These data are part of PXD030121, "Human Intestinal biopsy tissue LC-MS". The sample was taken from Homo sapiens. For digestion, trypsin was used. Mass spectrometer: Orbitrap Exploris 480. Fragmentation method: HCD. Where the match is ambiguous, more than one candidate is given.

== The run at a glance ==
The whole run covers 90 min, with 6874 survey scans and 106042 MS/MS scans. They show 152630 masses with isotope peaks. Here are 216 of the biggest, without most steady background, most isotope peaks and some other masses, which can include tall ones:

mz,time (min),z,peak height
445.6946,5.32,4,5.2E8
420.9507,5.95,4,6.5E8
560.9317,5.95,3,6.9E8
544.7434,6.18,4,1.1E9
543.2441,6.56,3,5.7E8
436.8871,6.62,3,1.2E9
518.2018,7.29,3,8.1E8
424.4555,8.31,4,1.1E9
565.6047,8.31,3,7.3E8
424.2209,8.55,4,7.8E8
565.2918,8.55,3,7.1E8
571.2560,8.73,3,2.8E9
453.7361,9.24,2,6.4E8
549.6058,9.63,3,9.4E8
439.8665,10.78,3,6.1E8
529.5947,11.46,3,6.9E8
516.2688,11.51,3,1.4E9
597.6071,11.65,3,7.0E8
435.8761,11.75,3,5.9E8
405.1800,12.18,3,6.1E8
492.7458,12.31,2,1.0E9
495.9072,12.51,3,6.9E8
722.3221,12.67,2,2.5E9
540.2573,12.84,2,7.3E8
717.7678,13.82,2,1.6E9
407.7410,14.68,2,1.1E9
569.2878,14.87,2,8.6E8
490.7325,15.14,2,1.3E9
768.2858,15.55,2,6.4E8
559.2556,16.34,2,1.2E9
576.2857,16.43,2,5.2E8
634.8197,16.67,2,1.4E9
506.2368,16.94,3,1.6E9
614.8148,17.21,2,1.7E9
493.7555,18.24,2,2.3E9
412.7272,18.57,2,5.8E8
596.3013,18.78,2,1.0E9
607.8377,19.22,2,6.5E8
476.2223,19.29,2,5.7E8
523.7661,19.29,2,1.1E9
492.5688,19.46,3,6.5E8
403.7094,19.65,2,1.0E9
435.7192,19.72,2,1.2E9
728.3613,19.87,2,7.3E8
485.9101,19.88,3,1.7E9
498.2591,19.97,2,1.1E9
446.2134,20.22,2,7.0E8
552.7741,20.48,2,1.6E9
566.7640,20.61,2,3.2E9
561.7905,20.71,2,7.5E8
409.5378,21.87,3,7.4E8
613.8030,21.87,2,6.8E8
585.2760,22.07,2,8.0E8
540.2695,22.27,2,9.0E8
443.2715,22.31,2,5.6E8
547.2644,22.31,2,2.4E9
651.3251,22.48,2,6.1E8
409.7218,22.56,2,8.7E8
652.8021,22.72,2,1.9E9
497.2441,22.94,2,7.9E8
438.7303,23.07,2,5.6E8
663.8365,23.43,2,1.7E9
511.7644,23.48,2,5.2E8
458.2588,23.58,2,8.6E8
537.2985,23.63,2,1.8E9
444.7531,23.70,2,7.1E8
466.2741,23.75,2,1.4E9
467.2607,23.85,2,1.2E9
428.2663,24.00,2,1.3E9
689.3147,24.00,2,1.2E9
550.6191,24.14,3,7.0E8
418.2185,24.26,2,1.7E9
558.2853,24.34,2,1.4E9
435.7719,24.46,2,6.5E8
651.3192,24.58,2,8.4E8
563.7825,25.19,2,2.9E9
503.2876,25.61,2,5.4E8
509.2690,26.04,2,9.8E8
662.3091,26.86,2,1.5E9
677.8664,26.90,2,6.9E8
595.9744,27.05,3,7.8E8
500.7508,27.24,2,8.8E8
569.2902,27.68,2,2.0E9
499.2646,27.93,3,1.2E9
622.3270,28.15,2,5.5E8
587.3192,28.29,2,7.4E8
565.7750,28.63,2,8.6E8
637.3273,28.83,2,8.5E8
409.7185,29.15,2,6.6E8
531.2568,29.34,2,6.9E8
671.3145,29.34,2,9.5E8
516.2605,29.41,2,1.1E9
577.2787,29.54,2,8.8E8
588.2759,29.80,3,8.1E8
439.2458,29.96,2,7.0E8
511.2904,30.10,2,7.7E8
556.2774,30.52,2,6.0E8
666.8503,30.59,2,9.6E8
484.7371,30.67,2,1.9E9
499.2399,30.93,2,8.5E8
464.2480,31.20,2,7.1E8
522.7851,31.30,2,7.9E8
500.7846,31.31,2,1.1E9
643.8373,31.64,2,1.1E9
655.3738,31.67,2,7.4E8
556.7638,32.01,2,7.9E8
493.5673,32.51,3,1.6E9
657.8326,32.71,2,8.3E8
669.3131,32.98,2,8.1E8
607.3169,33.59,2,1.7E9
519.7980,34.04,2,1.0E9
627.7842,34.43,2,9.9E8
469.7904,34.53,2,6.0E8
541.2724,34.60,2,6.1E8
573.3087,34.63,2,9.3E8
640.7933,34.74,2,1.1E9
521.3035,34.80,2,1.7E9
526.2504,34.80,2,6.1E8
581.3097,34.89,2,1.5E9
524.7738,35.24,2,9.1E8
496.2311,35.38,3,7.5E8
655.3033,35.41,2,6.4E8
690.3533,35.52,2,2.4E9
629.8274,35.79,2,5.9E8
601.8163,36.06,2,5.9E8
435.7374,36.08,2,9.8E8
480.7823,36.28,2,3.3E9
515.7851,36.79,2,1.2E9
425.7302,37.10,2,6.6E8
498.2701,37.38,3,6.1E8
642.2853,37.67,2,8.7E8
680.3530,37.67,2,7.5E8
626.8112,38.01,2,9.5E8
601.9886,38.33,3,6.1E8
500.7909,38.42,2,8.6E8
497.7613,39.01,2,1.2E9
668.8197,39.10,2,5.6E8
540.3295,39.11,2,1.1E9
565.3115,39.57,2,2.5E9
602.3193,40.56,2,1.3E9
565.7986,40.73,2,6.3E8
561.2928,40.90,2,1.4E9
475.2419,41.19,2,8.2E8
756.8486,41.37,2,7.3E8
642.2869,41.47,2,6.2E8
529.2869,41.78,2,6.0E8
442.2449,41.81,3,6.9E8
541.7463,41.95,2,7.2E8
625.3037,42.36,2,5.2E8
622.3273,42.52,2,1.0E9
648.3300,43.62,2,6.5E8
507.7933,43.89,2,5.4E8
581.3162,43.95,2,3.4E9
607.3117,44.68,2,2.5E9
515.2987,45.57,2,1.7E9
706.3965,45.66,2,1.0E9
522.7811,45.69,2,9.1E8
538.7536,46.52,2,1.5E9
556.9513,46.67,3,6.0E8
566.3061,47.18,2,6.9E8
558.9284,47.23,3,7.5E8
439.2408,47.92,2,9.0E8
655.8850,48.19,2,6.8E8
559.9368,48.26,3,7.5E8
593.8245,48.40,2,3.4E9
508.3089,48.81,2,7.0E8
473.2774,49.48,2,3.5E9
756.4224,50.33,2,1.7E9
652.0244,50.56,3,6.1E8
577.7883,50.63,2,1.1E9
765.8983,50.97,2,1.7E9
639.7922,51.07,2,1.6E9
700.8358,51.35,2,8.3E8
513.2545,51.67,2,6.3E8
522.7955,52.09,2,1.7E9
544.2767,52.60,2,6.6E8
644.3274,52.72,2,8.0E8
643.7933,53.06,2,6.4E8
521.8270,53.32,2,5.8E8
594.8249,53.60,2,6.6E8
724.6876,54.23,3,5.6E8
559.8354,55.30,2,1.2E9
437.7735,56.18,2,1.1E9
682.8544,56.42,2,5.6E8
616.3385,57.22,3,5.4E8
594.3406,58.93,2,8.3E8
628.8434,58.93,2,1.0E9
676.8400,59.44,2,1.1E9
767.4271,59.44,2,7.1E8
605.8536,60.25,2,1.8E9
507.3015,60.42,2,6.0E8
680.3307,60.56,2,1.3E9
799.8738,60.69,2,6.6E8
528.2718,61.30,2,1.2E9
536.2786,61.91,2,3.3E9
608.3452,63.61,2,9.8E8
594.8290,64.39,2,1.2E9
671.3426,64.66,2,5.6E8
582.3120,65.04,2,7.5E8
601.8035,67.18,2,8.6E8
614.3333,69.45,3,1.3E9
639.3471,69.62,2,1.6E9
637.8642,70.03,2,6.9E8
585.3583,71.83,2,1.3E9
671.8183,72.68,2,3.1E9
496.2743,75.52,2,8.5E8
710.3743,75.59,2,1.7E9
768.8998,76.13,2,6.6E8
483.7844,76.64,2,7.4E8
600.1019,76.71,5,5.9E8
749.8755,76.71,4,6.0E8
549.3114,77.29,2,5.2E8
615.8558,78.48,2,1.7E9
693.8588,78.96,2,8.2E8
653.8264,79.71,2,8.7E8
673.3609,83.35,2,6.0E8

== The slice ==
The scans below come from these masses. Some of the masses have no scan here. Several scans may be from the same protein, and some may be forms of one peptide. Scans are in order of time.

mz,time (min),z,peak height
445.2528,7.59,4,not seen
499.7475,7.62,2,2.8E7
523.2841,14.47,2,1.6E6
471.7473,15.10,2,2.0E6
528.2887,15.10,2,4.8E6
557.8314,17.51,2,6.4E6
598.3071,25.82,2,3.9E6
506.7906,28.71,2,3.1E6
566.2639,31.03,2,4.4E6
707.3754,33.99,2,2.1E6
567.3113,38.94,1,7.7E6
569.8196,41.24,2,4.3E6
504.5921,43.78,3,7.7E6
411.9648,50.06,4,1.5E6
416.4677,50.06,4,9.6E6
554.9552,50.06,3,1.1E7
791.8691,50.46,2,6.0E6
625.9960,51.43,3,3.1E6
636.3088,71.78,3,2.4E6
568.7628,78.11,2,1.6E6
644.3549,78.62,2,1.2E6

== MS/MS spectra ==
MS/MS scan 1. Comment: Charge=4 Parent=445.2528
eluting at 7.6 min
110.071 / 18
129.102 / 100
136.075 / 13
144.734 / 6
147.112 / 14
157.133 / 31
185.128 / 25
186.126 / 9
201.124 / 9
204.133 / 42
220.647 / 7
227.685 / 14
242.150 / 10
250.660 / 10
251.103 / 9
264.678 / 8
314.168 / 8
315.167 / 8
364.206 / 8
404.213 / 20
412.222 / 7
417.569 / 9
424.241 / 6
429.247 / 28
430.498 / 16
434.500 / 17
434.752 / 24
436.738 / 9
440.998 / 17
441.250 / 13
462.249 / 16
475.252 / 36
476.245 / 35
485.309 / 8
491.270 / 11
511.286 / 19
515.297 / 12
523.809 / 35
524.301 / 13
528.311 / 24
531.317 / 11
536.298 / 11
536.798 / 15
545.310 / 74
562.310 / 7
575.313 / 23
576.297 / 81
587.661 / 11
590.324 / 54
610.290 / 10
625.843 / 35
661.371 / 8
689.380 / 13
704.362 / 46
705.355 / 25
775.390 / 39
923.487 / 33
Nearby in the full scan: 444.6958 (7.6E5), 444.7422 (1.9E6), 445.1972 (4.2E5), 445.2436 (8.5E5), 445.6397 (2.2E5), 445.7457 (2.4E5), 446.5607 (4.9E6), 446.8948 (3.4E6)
Peptide: KK[Carbamyl]EVAGAKPHITAAEGK [45%]; else K[Carbamyl]KEVAGAKPHITAAEGK [40%]
Positional isomers that this scan does not fully resolve.
Interpreted peaks (best match):
y1	147.11
y2	204.13
y4	404.21
y5	475.25
y6	576.30
y7	689.38
y9	923.49
y9 2+	462.25
y12 2+	590.32
y13 2+	625.84
y13 3+	417.57
b3	429.25
b4	528.31
b7 2+	364.21
b10 2+	545.31
y1-H2O	129.10
y3-H2O	315.17
b3-NH3	412.22
b4-NH3	511.29
b10-H2O 2+	536.30
b10-NH3 2+	536.80
precursor-NH3 4+	441.00
H immonium	110.07
precursor-NH3 4+ isotope	441.25

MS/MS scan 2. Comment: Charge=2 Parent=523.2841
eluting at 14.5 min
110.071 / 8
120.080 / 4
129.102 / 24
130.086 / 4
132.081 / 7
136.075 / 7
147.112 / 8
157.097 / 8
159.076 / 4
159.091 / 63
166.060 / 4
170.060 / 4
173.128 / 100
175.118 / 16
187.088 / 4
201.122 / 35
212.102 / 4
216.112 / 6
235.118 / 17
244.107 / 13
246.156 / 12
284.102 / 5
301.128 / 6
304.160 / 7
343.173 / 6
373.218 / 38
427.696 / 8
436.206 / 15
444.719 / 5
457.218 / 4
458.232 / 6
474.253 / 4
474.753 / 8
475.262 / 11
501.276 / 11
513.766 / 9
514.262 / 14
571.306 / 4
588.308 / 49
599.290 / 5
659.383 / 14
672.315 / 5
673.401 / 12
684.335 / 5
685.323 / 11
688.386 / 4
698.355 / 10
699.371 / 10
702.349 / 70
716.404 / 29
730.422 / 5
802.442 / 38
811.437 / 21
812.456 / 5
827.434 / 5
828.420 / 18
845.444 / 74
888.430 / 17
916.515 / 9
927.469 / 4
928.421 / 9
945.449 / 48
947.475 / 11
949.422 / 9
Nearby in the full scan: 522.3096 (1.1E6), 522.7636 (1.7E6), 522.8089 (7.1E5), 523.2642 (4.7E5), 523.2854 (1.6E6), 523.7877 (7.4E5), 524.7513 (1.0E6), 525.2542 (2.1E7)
Peptide: TVEGALK[Carbamyl]ER [90%]
Interpreted peaks:
y1	175.12
y2	304.16
y3	475.26
y5	659.38
y6	716.40
y7	845.44
b2	201.12
b6	571.31
y6-NH3	699.37
y7-H2O	827.43
y7-NH3	828.42
a2	173.13

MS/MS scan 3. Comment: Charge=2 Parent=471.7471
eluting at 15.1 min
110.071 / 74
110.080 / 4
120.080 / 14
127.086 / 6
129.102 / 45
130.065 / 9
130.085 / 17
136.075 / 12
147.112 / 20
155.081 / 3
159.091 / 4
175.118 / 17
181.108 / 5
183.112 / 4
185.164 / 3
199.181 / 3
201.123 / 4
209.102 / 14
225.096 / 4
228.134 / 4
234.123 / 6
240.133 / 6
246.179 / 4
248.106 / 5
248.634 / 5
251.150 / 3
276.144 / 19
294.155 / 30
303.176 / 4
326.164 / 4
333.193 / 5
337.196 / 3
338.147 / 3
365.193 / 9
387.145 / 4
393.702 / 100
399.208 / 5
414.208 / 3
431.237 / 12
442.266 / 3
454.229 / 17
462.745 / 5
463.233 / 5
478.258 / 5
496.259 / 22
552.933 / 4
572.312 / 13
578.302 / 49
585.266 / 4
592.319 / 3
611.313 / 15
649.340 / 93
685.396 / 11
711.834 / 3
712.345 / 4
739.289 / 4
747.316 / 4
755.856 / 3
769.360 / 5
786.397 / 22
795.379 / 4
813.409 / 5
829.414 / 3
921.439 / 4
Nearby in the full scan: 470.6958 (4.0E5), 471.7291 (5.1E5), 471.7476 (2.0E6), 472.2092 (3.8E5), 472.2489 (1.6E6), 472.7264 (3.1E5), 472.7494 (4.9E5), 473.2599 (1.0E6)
Peptide: GVHAFQQR [99%]
Interpreted peaks:
y1	175.12
y2	303.18
y3	431.24
y4	578.30
y5	649.34
y6	786.40
y6 2+	393.70
b3	294.16
b4	365.19
y3-NH3	414.21
b3-H2O	276.14
a2	129.10
a4	337.20
precursor-H2O 2+	462.75
precursor-NH3 2+	463.23
internal HA-CO	181.11
internal HA	209.10
H immonium	110.07
F immonium	120.08

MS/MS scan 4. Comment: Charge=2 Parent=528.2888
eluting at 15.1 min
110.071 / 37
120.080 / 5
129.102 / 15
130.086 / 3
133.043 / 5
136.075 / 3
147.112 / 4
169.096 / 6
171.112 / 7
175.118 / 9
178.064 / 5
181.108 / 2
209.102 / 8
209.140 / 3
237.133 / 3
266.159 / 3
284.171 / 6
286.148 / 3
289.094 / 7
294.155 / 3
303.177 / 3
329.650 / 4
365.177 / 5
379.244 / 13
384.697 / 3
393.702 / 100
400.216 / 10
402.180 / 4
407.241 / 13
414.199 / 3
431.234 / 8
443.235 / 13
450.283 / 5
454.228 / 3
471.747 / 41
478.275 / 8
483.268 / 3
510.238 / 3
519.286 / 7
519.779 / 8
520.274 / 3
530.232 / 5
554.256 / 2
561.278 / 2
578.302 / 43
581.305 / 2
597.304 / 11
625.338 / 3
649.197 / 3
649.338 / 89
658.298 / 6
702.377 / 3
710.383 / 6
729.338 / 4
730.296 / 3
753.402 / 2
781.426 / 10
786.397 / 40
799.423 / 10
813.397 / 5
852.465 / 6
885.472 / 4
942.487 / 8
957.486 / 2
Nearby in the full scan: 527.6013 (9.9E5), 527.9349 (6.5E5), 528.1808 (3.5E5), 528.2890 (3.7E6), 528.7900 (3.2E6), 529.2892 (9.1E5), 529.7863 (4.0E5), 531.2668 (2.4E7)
Compared with scan 3, the neutral mass is about 113.08 Da heavier. The two peak together, so the shorter may have broken off the longer in the ion source. Recurring here: that scan's y1, y2, y3, y4, y5, y6 and y6 2+. Moved by the same mass: scan 3's b3 to 407.24 (b4 here), b4 to 478.28 (b5 here).
Peptide: IGVHAFQQR [99%]
Interpreted peaks:
y1	175.12
y2	303.18
y3	431.23
y4	578.30
y5	649.34
y6	786.40
y6 2+	393.70
y7	885.47
y7 2+	443.24
y8	942.49
y8 2+	471.75
b2	171.11
b4	407.24
b5	478.28
b6	625.34
b7	753.40
y2-NH3	286.15
y4-NH3	561.28
a4	379.24
a5	450.28
precursor-H2O 2+	519.29
precursor-NH3 2+	519.78
internal HA-CO	181.11
internal HA	209.10
internal VH-CO	209.14
internal VH	237.13
internal GVH	294.16
H immonium	110.07
F immonium	120.08

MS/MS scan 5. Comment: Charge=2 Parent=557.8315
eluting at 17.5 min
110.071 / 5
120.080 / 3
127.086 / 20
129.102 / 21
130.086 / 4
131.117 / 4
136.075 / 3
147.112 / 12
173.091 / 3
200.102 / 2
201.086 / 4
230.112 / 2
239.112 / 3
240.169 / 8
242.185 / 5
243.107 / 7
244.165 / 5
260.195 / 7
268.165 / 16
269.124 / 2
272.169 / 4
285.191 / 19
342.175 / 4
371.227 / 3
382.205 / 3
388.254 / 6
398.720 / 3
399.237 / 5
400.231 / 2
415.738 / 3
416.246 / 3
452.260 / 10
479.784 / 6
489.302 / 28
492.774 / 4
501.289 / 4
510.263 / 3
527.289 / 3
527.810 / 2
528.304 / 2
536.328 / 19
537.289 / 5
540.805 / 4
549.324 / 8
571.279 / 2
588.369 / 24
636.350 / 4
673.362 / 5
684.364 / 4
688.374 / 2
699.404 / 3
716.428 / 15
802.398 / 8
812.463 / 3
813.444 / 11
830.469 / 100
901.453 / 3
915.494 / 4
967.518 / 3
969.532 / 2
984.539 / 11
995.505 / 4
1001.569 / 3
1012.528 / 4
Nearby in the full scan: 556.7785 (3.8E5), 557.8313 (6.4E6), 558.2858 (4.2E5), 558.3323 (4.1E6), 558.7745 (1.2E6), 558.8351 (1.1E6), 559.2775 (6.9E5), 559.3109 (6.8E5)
Peptide: LK[Carbamyl]NQVTQLK [90%]
Interpreted peaks:
y1	147.11
y2	260.20
y3	388.25
y4	489.30
y5	588.37
y6	716.43
y7	830.47
y7 2+	415.74
y8	1001.57
y8 2+	501.29
b2	285.19
b3	399.24
b4	527.29
y1-H2O	129.10
y1-NH3	130.09
y2-H2O	242.19
y3-NH3	371.23
y6-NH3	699.40
y7-H2O	812.46
y7-NH3	813.44
y8-NH3	984.54
y8-NH3 2+	492.77
b2-NH3	268.17
b3-NH3	382.21
b4-NH3	510.26
internal TQ	230.11
internal NQ	243.11
internal NQV	342.18

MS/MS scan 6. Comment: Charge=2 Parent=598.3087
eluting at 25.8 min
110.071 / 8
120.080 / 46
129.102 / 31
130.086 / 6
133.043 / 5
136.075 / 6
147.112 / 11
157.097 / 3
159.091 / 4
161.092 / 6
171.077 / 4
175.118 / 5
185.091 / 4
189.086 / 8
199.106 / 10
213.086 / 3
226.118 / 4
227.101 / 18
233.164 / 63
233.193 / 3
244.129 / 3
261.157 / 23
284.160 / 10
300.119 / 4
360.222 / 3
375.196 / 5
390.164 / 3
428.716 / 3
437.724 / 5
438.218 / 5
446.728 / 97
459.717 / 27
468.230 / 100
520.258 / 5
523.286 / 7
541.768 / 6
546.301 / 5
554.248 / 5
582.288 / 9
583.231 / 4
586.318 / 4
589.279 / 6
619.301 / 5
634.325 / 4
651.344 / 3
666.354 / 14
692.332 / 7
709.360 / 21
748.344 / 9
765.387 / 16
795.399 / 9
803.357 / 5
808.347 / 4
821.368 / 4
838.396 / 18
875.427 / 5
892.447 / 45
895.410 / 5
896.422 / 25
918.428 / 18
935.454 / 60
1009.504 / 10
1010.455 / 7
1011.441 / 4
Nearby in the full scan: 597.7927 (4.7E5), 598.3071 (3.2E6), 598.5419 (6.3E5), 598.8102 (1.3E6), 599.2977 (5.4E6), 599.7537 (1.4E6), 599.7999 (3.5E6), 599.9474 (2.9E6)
Peptide: LFPEYK[Carbamyl]NNK [90%]
Interpreted peaks:
y1	147.11
y3	375.20
y4	546.30
y5	709.36
y6	838.40
y8 2+	541.77
b2	261.16
b7	935.45
b7 2+	468.23
y1-H2O	129.10
y1-NH3	130.09
y2-NH3	244.13
y5-NH3	692.33
y6-NH3	821.37
b7-NH3	918.43
b7-NH3 2+	459.72
a2	233.16
internal PE-CO	199.11
internal PE	227.10
internal PEY	390.16
F immonium	120.08
Y immonium	136.08

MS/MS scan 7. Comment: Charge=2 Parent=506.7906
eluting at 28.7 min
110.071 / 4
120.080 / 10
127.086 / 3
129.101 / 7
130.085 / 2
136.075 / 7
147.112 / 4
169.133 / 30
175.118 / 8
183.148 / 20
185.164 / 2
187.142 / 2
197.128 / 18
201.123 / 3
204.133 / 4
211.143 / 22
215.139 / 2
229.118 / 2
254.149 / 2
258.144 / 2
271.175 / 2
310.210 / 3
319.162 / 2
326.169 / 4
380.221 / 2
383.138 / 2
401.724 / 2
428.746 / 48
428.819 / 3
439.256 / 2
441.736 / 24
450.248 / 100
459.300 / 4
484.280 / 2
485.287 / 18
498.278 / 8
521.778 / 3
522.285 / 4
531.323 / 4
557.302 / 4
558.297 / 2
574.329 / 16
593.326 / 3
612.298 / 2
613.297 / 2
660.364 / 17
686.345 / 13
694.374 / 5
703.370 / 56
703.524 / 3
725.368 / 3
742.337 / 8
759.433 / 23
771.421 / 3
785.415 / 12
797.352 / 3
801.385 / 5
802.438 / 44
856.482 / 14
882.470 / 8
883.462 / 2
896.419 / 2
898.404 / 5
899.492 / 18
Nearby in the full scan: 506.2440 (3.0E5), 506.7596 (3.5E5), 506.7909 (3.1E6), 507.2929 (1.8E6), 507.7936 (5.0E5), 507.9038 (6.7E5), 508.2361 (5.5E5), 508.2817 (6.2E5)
Peptide: LPVEDK[Carbamyl]IR [90%]
Interpreted peaks:
y1	175.12
y3	459.30
y4	574.33
y5	703.37
y6	802.44
y6 2+	401.72
y7	899.49
y7 2+	450.25
b2	211.14
b3	310.21
b4	439.26
y2-NH3	271.18
y4-NH3	557.30
y5-NH3	686.35
y6-NH3	785.42
y7-NH3	882.47
y7-NH3 2+	441.74
a2	183.15
precursor-NH3 2+	498.28
internal PV-CO	169.13
internal PV	197.13
internal VE-CO	201.12
internal VE	229.12
internal PVE	326.17
internal PVEDK[Carbamyl]	612.30

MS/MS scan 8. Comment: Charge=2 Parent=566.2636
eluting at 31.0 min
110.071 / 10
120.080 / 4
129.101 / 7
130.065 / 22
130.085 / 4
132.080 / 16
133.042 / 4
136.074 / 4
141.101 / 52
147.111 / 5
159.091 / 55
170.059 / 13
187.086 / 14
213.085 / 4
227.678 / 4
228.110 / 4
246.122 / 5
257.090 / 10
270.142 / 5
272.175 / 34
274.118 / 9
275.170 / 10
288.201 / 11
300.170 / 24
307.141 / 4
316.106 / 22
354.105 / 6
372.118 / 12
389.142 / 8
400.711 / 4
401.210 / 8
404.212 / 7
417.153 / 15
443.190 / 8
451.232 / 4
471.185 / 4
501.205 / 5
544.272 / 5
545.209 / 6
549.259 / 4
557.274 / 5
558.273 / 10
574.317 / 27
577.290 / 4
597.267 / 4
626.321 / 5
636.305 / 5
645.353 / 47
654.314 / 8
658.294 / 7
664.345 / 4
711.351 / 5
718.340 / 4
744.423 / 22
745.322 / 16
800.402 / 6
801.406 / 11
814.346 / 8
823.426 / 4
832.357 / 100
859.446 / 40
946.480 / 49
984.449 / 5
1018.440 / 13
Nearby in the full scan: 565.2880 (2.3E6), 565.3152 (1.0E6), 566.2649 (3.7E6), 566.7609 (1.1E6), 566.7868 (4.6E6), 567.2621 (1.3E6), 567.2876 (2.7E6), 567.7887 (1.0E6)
Peptide: LWSSLQTHC[Carbamidomethyl] [99%]
Interpreted peaks:
y2	316.11
y3	417.15
y4	545.21
y5	658.29
y6	745.32
y7	832.36
y8	1018.44
b2	300.17
y7-H2O	814.35
y8-NH3 2+	501.21
a2	272.18
H immonium	110.07
C(cam) immonium	133.04
W immonium	159.09

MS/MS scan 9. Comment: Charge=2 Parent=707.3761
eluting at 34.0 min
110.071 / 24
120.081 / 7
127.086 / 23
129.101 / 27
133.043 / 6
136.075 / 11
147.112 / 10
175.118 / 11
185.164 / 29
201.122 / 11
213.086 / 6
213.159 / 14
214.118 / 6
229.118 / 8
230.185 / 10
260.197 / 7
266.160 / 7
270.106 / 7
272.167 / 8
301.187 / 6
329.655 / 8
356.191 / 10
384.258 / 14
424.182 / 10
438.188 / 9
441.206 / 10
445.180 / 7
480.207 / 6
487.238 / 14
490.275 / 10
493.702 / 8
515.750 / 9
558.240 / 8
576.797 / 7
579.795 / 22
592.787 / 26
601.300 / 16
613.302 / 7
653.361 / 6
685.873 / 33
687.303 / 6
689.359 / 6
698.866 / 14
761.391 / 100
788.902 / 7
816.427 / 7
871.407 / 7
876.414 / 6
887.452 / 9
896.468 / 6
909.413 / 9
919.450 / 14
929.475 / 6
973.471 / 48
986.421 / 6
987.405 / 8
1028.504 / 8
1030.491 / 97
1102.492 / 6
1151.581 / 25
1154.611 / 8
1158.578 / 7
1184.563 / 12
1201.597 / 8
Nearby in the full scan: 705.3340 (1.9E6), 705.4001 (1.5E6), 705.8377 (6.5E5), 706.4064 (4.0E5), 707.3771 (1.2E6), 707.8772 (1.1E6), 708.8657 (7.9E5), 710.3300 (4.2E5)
Peptide: LVK[Carbamyl]GPDPSSPAFR [90%]
Interpreted peaks:
y1	175.12
y4	490.28
y7	761.39
y8	876.41
y9	973.47
y9 2+	487.24
y10	1030.49
y10 2+	515.75
y11	1201.60
y11 2+	601.30
b2	213.16
b3	384.26
b6	653.36
y11-NH3	1184.56
y11-NH3 2+	592.79
a2	185.16
precursor-NH3 2+	698.87
internal PD	213.09
internal GPD	270.11
internal K[Carbamyl]GPD	441.21
F immonium	120.08

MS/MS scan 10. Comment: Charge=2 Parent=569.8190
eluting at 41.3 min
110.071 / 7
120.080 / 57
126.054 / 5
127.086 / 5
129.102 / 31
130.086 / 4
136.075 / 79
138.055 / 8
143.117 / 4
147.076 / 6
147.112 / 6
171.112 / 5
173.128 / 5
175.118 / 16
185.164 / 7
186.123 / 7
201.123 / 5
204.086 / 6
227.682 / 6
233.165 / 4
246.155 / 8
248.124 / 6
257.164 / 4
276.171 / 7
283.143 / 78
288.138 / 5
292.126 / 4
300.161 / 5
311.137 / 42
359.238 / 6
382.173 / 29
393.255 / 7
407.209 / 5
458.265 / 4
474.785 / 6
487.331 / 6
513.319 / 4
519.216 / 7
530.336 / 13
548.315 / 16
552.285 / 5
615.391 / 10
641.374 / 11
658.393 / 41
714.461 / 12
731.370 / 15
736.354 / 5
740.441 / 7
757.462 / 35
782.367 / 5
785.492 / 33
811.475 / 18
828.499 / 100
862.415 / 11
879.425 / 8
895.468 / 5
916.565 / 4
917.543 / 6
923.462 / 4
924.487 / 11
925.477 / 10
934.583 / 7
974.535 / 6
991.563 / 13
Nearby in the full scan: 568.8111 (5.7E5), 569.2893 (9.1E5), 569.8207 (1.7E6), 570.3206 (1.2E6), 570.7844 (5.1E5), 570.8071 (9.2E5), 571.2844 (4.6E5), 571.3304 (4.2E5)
Peptide: FYAVQK[Carbamyl]LAR [90%]
Interpreted peaks:
y1	175.12
y2	246.16
y3	359.24
y4	530.34
y5	658.39
y6	757.46
y7	828.50
y8	991.56
b2	311.14
b3	382.17
y5-NH3	641.37
y6-NH3	740.44
y7-NH3	811.48
y8-NH3	974.54
a2	283.14
internal AV-CO	143.12
internal AV	171.11
F immonium	120.08
Y immonium	136.08

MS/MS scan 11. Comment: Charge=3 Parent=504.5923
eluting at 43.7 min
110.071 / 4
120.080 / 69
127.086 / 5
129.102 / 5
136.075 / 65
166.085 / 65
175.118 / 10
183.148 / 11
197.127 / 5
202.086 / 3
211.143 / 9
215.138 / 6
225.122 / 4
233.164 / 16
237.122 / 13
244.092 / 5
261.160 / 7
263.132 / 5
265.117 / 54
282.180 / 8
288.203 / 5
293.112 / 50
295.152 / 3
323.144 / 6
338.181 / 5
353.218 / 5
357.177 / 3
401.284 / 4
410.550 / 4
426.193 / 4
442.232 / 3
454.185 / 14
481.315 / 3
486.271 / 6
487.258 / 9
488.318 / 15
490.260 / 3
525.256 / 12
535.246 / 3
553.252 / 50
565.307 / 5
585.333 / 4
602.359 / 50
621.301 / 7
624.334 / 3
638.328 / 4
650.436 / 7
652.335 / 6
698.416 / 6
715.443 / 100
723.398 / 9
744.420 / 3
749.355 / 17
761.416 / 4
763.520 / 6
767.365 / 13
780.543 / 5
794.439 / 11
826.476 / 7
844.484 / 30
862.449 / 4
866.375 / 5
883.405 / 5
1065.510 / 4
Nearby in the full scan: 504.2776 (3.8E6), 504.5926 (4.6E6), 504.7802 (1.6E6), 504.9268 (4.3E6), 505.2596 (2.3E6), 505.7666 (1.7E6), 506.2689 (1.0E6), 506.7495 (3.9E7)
Peptide: GAGHMVPTDKPLAAF [99%]
Interpreted peaks:
y1	166.09
y2	237.12
y7	761.42
b4	323.14
b5	454.19
b6	553.25
b9	866.38
b13 2+	638.33
b6-H2O	535.25
a4	295.15
a5	426.19
a6	525.26
internal PLA	282.18
internal PLAA	353.22
H immonium	110.07
F immonium	120.08

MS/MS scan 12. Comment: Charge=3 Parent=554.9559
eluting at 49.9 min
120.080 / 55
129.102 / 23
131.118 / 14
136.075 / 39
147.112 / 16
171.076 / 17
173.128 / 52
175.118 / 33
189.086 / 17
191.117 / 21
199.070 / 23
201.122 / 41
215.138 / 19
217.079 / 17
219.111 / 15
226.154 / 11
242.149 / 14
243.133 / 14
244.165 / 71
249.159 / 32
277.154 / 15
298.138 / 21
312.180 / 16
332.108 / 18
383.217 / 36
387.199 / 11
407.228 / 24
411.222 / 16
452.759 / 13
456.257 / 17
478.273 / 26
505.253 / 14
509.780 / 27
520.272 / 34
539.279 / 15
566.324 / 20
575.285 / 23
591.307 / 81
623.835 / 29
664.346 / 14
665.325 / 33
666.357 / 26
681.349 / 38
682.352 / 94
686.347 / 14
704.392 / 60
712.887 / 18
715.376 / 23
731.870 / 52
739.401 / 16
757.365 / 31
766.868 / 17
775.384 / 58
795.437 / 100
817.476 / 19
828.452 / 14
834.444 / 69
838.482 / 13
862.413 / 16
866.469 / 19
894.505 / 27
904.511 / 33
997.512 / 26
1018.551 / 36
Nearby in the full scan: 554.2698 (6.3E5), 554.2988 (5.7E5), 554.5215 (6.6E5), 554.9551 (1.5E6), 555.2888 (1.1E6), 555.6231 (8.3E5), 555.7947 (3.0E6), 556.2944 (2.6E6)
Peptide: LSTDDLNSLIAHAHR [99%]
Interpreted peaks:
y1	175.12
y2	312.18
y3	383.22
y4	520.27
y5	591.31
y6	704.39
y7	817.48
y8	904.51
y8 2+	452.76
y9	1018.55
y9 2+	509.78
y10 2+	566.32
y11 2+	623.84
y12 2+	681.35
y13 2+	731.87
y14 2+	775.38
b2	201.12
y14-NH3 2+	766.87
a2	173.13
internal TDD	332.11

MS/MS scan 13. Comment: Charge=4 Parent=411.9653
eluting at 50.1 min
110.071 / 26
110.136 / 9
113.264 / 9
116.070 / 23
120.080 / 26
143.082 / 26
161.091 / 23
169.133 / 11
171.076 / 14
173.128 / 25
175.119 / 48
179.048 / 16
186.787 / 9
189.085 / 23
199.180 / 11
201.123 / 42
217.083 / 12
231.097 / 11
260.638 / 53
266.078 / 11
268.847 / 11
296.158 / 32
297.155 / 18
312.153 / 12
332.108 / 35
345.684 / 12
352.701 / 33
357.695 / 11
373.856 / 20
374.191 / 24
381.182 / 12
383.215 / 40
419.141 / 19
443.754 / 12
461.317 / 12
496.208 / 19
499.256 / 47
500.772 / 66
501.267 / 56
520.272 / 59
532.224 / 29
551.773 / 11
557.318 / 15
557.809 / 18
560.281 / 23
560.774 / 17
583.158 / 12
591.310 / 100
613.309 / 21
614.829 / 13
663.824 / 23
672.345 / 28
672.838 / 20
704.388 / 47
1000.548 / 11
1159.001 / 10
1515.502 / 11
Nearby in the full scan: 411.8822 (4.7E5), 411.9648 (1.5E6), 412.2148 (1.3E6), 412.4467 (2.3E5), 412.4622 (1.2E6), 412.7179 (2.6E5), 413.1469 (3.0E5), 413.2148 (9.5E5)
Against scan 12, the neutral mass is about 18.01 Da lighter. Recurring here: scan 12's b2, y1, y3, y4, y5 and y6. Shifted by that mass, divided by the ion's charge: scan 12's y8 2+ to 443.75, y9 to 1000.55, y9 2+ to 500.77, y10 2+ to 557.32, y11 2+ to 614.83.
Peptide: LSTDDLNS[Dehydrated]LIAHAHR [90%]
Interpreted peaks:
y1	175.12
y3	383.22
y4	520.27
y4 2+	260.64
y5	591.31
y5 2+	296.16
y6	704.39
y6 2+	352.70
y8 2+	443.75
y9	1000.55
y9 2+	500.77
y10 2+	557.32
y11 2+	614.83
y12 2+	672.35
b2	201.12
b5	532.22
y12-NH3 2+	663.82
a2	173.13
internal ST-CO	161.09
internal ST-H2O	171.08
internal ST	189.09
internal TD	217.08
internal LNS[Dehydrated]	297.16
internal TDD	332.11
internal STDD	419.14
H immonium	110.07

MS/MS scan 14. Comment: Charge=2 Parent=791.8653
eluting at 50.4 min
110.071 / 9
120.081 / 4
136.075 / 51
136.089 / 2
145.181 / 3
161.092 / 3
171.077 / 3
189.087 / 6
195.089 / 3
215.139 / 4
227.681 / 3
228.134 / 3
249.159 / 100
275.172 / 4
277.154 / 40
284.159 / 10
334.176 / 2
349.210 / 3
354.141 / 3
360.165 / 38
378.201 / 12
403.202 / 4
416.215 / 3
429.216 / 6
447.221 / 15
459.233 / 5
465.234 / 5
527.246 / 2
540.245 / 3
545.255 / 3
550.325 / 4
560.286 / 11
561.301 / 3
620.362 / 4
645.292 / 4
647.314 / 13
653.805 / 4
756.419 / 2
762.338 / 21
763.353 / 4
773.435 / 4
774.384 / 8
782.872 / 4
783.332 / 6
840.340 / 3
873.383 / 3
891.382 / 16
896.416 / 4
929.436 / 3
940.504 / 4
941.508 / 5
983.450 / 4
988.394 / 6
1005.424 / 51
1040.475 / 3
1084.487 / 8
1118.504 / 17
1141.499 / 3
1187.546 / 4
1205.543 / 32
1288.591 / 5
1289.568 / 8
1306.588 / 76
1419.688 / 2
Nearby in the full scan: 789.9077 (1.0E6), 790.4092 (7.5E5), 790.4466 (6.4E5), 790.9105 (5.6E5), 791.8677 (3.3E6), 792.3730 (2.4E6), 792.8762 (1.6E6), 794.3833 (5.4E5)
Peptide: YITSLNEDSTVHGF [90%]
Interpreted peaks:
y3	360.17
y4	459.23
y5	560.29
y6	647.31
y7	762.34
y8	891.38
y9	1005.42
y10	1118.50
y11	1205.54
y12	1306.59
y12 2+	653.81
y13	1419.69
b2	277.15
b3	378.20
b4	465.23
y9-NH3	988.39
y12-H2O	1288.59
y12-NH3	1289.57
y12-NH3 2+	645.29
b4-H2O	447.22
a2	249.16
precursor-H2O 2+	782.87
internal TS-CO	161.09
internal TS-H2O	171.08
internal TS	189.09
internal HG	195.09
internal IT	215.14
internal LN	228.13
internal TSLN	416.22
H immonium	110.07
F immonium	120.08
Y immonium	136.08

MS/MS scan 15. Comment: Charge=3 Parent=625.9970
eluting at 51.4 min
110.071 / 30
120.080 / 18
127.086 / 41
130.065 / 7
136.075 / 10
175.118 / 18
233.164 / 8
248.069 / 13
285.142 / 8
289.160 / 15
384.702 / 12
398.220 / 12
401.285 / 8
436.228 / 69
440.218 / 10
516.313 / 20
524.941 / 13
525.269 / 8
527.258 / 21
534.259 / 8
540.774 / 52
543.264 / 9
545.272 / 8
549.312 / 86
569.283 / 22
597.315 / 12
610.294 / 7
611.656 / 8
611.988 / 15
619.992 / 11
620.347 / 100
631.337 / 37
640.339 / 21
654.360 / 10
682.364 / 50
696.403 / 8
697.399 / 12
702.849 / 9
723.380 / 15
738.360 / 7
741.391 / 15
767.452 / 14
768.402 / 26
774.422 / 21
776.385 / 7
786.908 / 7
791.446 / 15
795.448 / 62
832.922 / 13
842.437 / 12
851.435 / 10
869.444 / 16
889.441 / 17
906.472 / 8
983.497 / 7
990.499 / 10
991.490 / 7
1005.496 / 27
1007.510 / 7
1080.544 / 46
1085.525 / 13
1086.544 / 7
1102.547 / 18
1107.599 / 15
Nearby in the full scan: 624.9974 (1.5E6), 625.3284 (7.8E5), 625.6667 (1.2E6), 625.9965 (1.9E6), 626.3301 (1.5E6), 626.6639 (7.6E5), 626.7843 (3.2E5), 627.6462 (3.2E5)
Peptide: IFHELTQTDK[Carbamyl]ALFNR [90%]
Interpreted peaks:
y1	175.12
y2	289.16
y3	436.23
y4	549.31
y5	620.35
y6	791.45
y7	906.47
y8	1007.51
b3	398.22
b4	527.26
b5	640.34
b6	741.39
b7	869.44
b9	1085.53
b9 2+	543.26
b14 2+	851.44
y6-NH3	774.42
y7-NH3	889.44
y8-NH3	990.50
b6-H2O	723.38
b9-H2O 2+	534.26
a2	233.16
precursor-H2O 3+	619.99
H immonium	110.07
F immonium	120.08

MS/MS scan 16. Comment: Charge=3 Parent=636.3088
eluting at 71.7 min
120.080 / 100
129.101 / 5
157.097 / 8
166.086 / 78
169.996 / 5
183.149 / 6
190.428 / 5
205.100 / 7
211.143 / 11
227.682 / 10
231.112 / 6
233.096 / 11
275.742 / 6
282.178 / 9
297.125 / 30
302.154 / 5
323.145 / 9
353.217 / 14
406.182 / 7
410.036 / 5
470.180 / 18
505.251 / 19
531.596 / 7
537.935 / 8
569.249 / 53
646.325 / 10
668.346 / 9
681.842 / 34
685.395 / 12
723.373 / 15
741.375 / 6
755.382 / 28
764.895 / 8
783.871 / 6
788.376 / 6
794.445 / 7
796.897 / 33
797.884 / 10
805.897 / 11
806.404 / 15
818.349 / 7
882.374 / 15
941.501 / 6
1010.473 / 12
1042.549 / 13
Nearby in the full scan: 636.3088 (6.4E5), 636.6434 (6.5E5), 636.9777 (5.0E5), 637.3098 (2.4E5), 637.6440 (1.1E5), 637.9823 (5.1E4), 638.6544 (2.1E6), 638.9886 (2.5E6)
Peptide: GAGHM[Oxidation]VPTDKPLAAFTMF [99%]
Interpreted peaks:
y1	166.09
y2	297.13
b4	323.15
b5	470.18
b6	569.25
b9	882.37
b10	1010.47
b13 2+	646.33
b14 2+	681.84
b15 2+	755.38
b16 2+	805.90
b5-CH4SO	406.18
b6-CH4SO	505.25
b16-H2O 2+	796.90
internal PL-CO	183.15
internal TM-CO	205.10
internal PL	211.14
internal TM	233.10
internal PLA	282.18
internal PLAA	353.22
F immonium	120.08
b16 2+ isotope	806.40

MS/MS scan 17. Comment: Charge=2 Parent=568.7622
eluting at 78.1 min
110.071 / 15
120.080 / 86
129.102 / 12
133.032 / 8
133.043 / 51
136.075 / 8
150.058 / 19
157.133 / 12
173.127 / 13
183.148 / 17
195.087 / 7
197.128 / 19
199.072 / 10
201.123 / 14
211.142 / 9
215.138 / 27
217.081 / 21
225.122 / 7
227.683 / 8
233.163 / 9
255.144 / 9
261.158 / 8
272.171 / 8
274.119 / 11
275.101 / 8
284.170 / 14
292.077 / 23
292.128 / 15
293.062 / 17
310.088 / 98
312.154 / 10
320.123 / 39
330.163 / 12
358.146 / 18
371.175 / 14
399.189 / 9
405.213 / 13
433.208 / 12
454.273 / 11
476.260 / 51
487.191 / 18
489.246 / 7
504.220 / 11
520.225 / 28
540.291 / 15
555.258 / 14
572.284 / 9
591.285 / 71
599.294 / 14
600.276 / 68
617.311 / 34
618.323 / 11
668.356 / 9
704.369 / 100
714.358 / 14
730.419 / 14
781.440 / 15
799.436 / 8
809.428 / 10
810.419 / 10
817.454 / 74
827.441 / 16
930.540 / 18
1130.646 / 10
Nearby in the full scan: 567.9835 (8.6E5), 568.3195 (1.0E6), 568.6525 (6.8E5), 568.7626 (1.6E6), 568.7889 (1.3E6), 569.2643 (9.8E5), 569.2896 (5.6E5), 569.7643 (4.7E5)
Peptide: QGFGNLPIC[Carbamidomethyl]M [99%]
Interpreted peaks:
y1	150.06
y2	310.09
y4	520.23
b5	504.22
b7	714.36
b8	827.44
y2-H2O	292.08
b5-NH3	487.19
b6-H2O	599.29
b6-NH3	600.28
b8-H2O	809.43
b8-NH3	810.42
internal PIC[Carbamidomethyl]	371.18
F immonium	120.08
C(cam) immonium	133.04

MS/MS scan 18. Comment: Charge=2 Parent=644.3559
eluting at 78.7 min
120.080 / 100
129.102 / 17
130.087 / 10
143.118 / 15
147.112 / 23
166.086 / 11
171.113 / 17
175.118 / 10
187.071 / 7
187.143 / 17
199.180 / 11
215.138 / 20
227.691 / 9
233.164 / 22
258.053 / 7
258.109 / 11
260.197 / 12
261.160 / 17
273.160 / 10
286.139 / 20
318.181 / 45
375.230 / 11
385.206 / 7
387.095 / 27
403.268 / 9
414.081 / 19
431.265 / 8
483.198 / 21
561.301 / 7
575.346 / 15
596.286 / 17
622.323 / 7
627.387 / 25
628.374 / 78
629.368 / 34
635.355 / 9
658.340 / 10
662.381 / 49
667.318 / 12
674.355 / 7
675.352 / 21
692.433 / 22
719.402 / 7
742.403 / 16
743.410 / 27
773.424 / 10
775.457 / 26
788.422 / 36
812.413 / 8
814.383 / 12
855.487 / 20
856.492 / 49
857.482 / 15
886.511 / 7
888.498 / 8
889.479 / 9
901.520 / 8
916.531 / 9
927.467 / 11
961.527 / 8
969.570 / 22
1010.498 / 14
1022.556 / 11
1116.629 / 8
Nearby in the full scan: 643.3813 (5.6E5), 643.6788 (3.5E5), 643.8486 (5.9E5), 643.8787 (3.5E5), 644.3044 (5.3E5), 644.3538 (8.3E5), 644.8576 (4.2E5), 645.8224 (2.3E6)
Peptide: [Glu->pyro-Glu]-EFSHIAFLTIK [50%]
Interpreted peaks:
y1	147.11
y2	260.20
y6	692.43
y7 2+	403.27
b4	483.20
b5	596.29
b6	667.32
b7	814.38
b8	927.47
y1-H2O	129.10
y1-NH3	130.09
b9-H2O	1010.50
precursor-H2O 2+	635.36
F immonium	120.08

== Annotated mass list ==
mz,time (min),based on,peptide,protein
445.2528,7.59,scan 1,KK[Carbamyl]EVAGAKPHITAAEGK (site uncertain),IMMT
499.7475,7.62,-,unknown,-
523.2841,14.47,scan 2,TVEGALK[Carbamyl]ER,IMMT
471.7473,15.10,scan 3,GVHAFQQR,ISG15
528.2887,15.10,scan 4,IGVHAFQQR,ISG15
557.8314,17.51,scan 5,LK[Carbamyl]NQVTQLK,MTHFD1
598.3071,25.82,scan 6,LFPEYK[Carbamyl]NNK,CTSA
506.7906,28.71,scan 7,LPVEDK[Carbamyl]IR,MTHFD1
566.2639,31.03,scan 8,LWSSLQTHC[Carbamidomethyl],CTSA
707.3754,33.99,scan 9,LVK[Carbamyl]GPDPSSPAFR,THBS1
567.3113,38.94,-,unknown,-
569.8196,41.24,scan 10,FYAVQK[Carbamyl]LAR,IMMT
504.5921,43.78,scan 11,GAGHMVPTDKPLAAF,CTSA
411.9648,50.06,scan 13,LSTDDLNS[Dehydrated]LIAHAHR,IMMT
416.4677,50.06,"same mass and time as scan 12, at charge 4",LSTDDLNSLIAHAHR,IMMT
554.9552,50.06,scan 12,LSTDDLNSLIAHAHR,IMMT
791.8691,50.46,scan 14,YITSLNEDSTVHGF,MTHFD1
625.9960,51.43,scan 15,IFHELTQTDK[Carbamyl]ALFNR,MTHFD1
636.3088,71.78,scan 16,GAGHM[Oxidation]VPTDKPLAAFTMF,CTSA
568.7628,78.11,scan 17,QGFGNLPIC[Carbamidomethyl]M,MTHFD1 (or a close relative)
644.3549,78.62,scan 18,[Glu->pyro-Glu]-EFSHIAFLTIK (only a guess),"CTSA, if the peptide is right"

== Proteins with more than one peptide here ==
- Scans 1, 2, 10, 12 and 13: 4 peptides of MICOS complex subunit MIC60 (IMMT, Q16891). These scans cover residues 276-284, 314-330, 396-410 and 635-643 of its 758 residues.
- Scans 3 and 4: 2 peptides of Ubiquitin-like protein ISG15 (ISG15, P05161). These scans cover residues 36-44 of its 165 residues.
- Scans 5, 7, 14, 15 and 17: 5 peptides of C-1-tetrahydrofolate synthase, cytoplasmic (MTHFD1, P11586). These scans cover residues 20-28, 84-97, 464-478, 820-827 and 855-864 of its 935 residues. 1 of the peptides could also come from a close relative.
- Scans 6, 8, 11 and 16: 4 peptides of Lysosomal protective protein (CTSA, P10619). These scans cover residues 163-171, 232-240 and 454-471 of its 480 residues. Scan 18 may belong here too.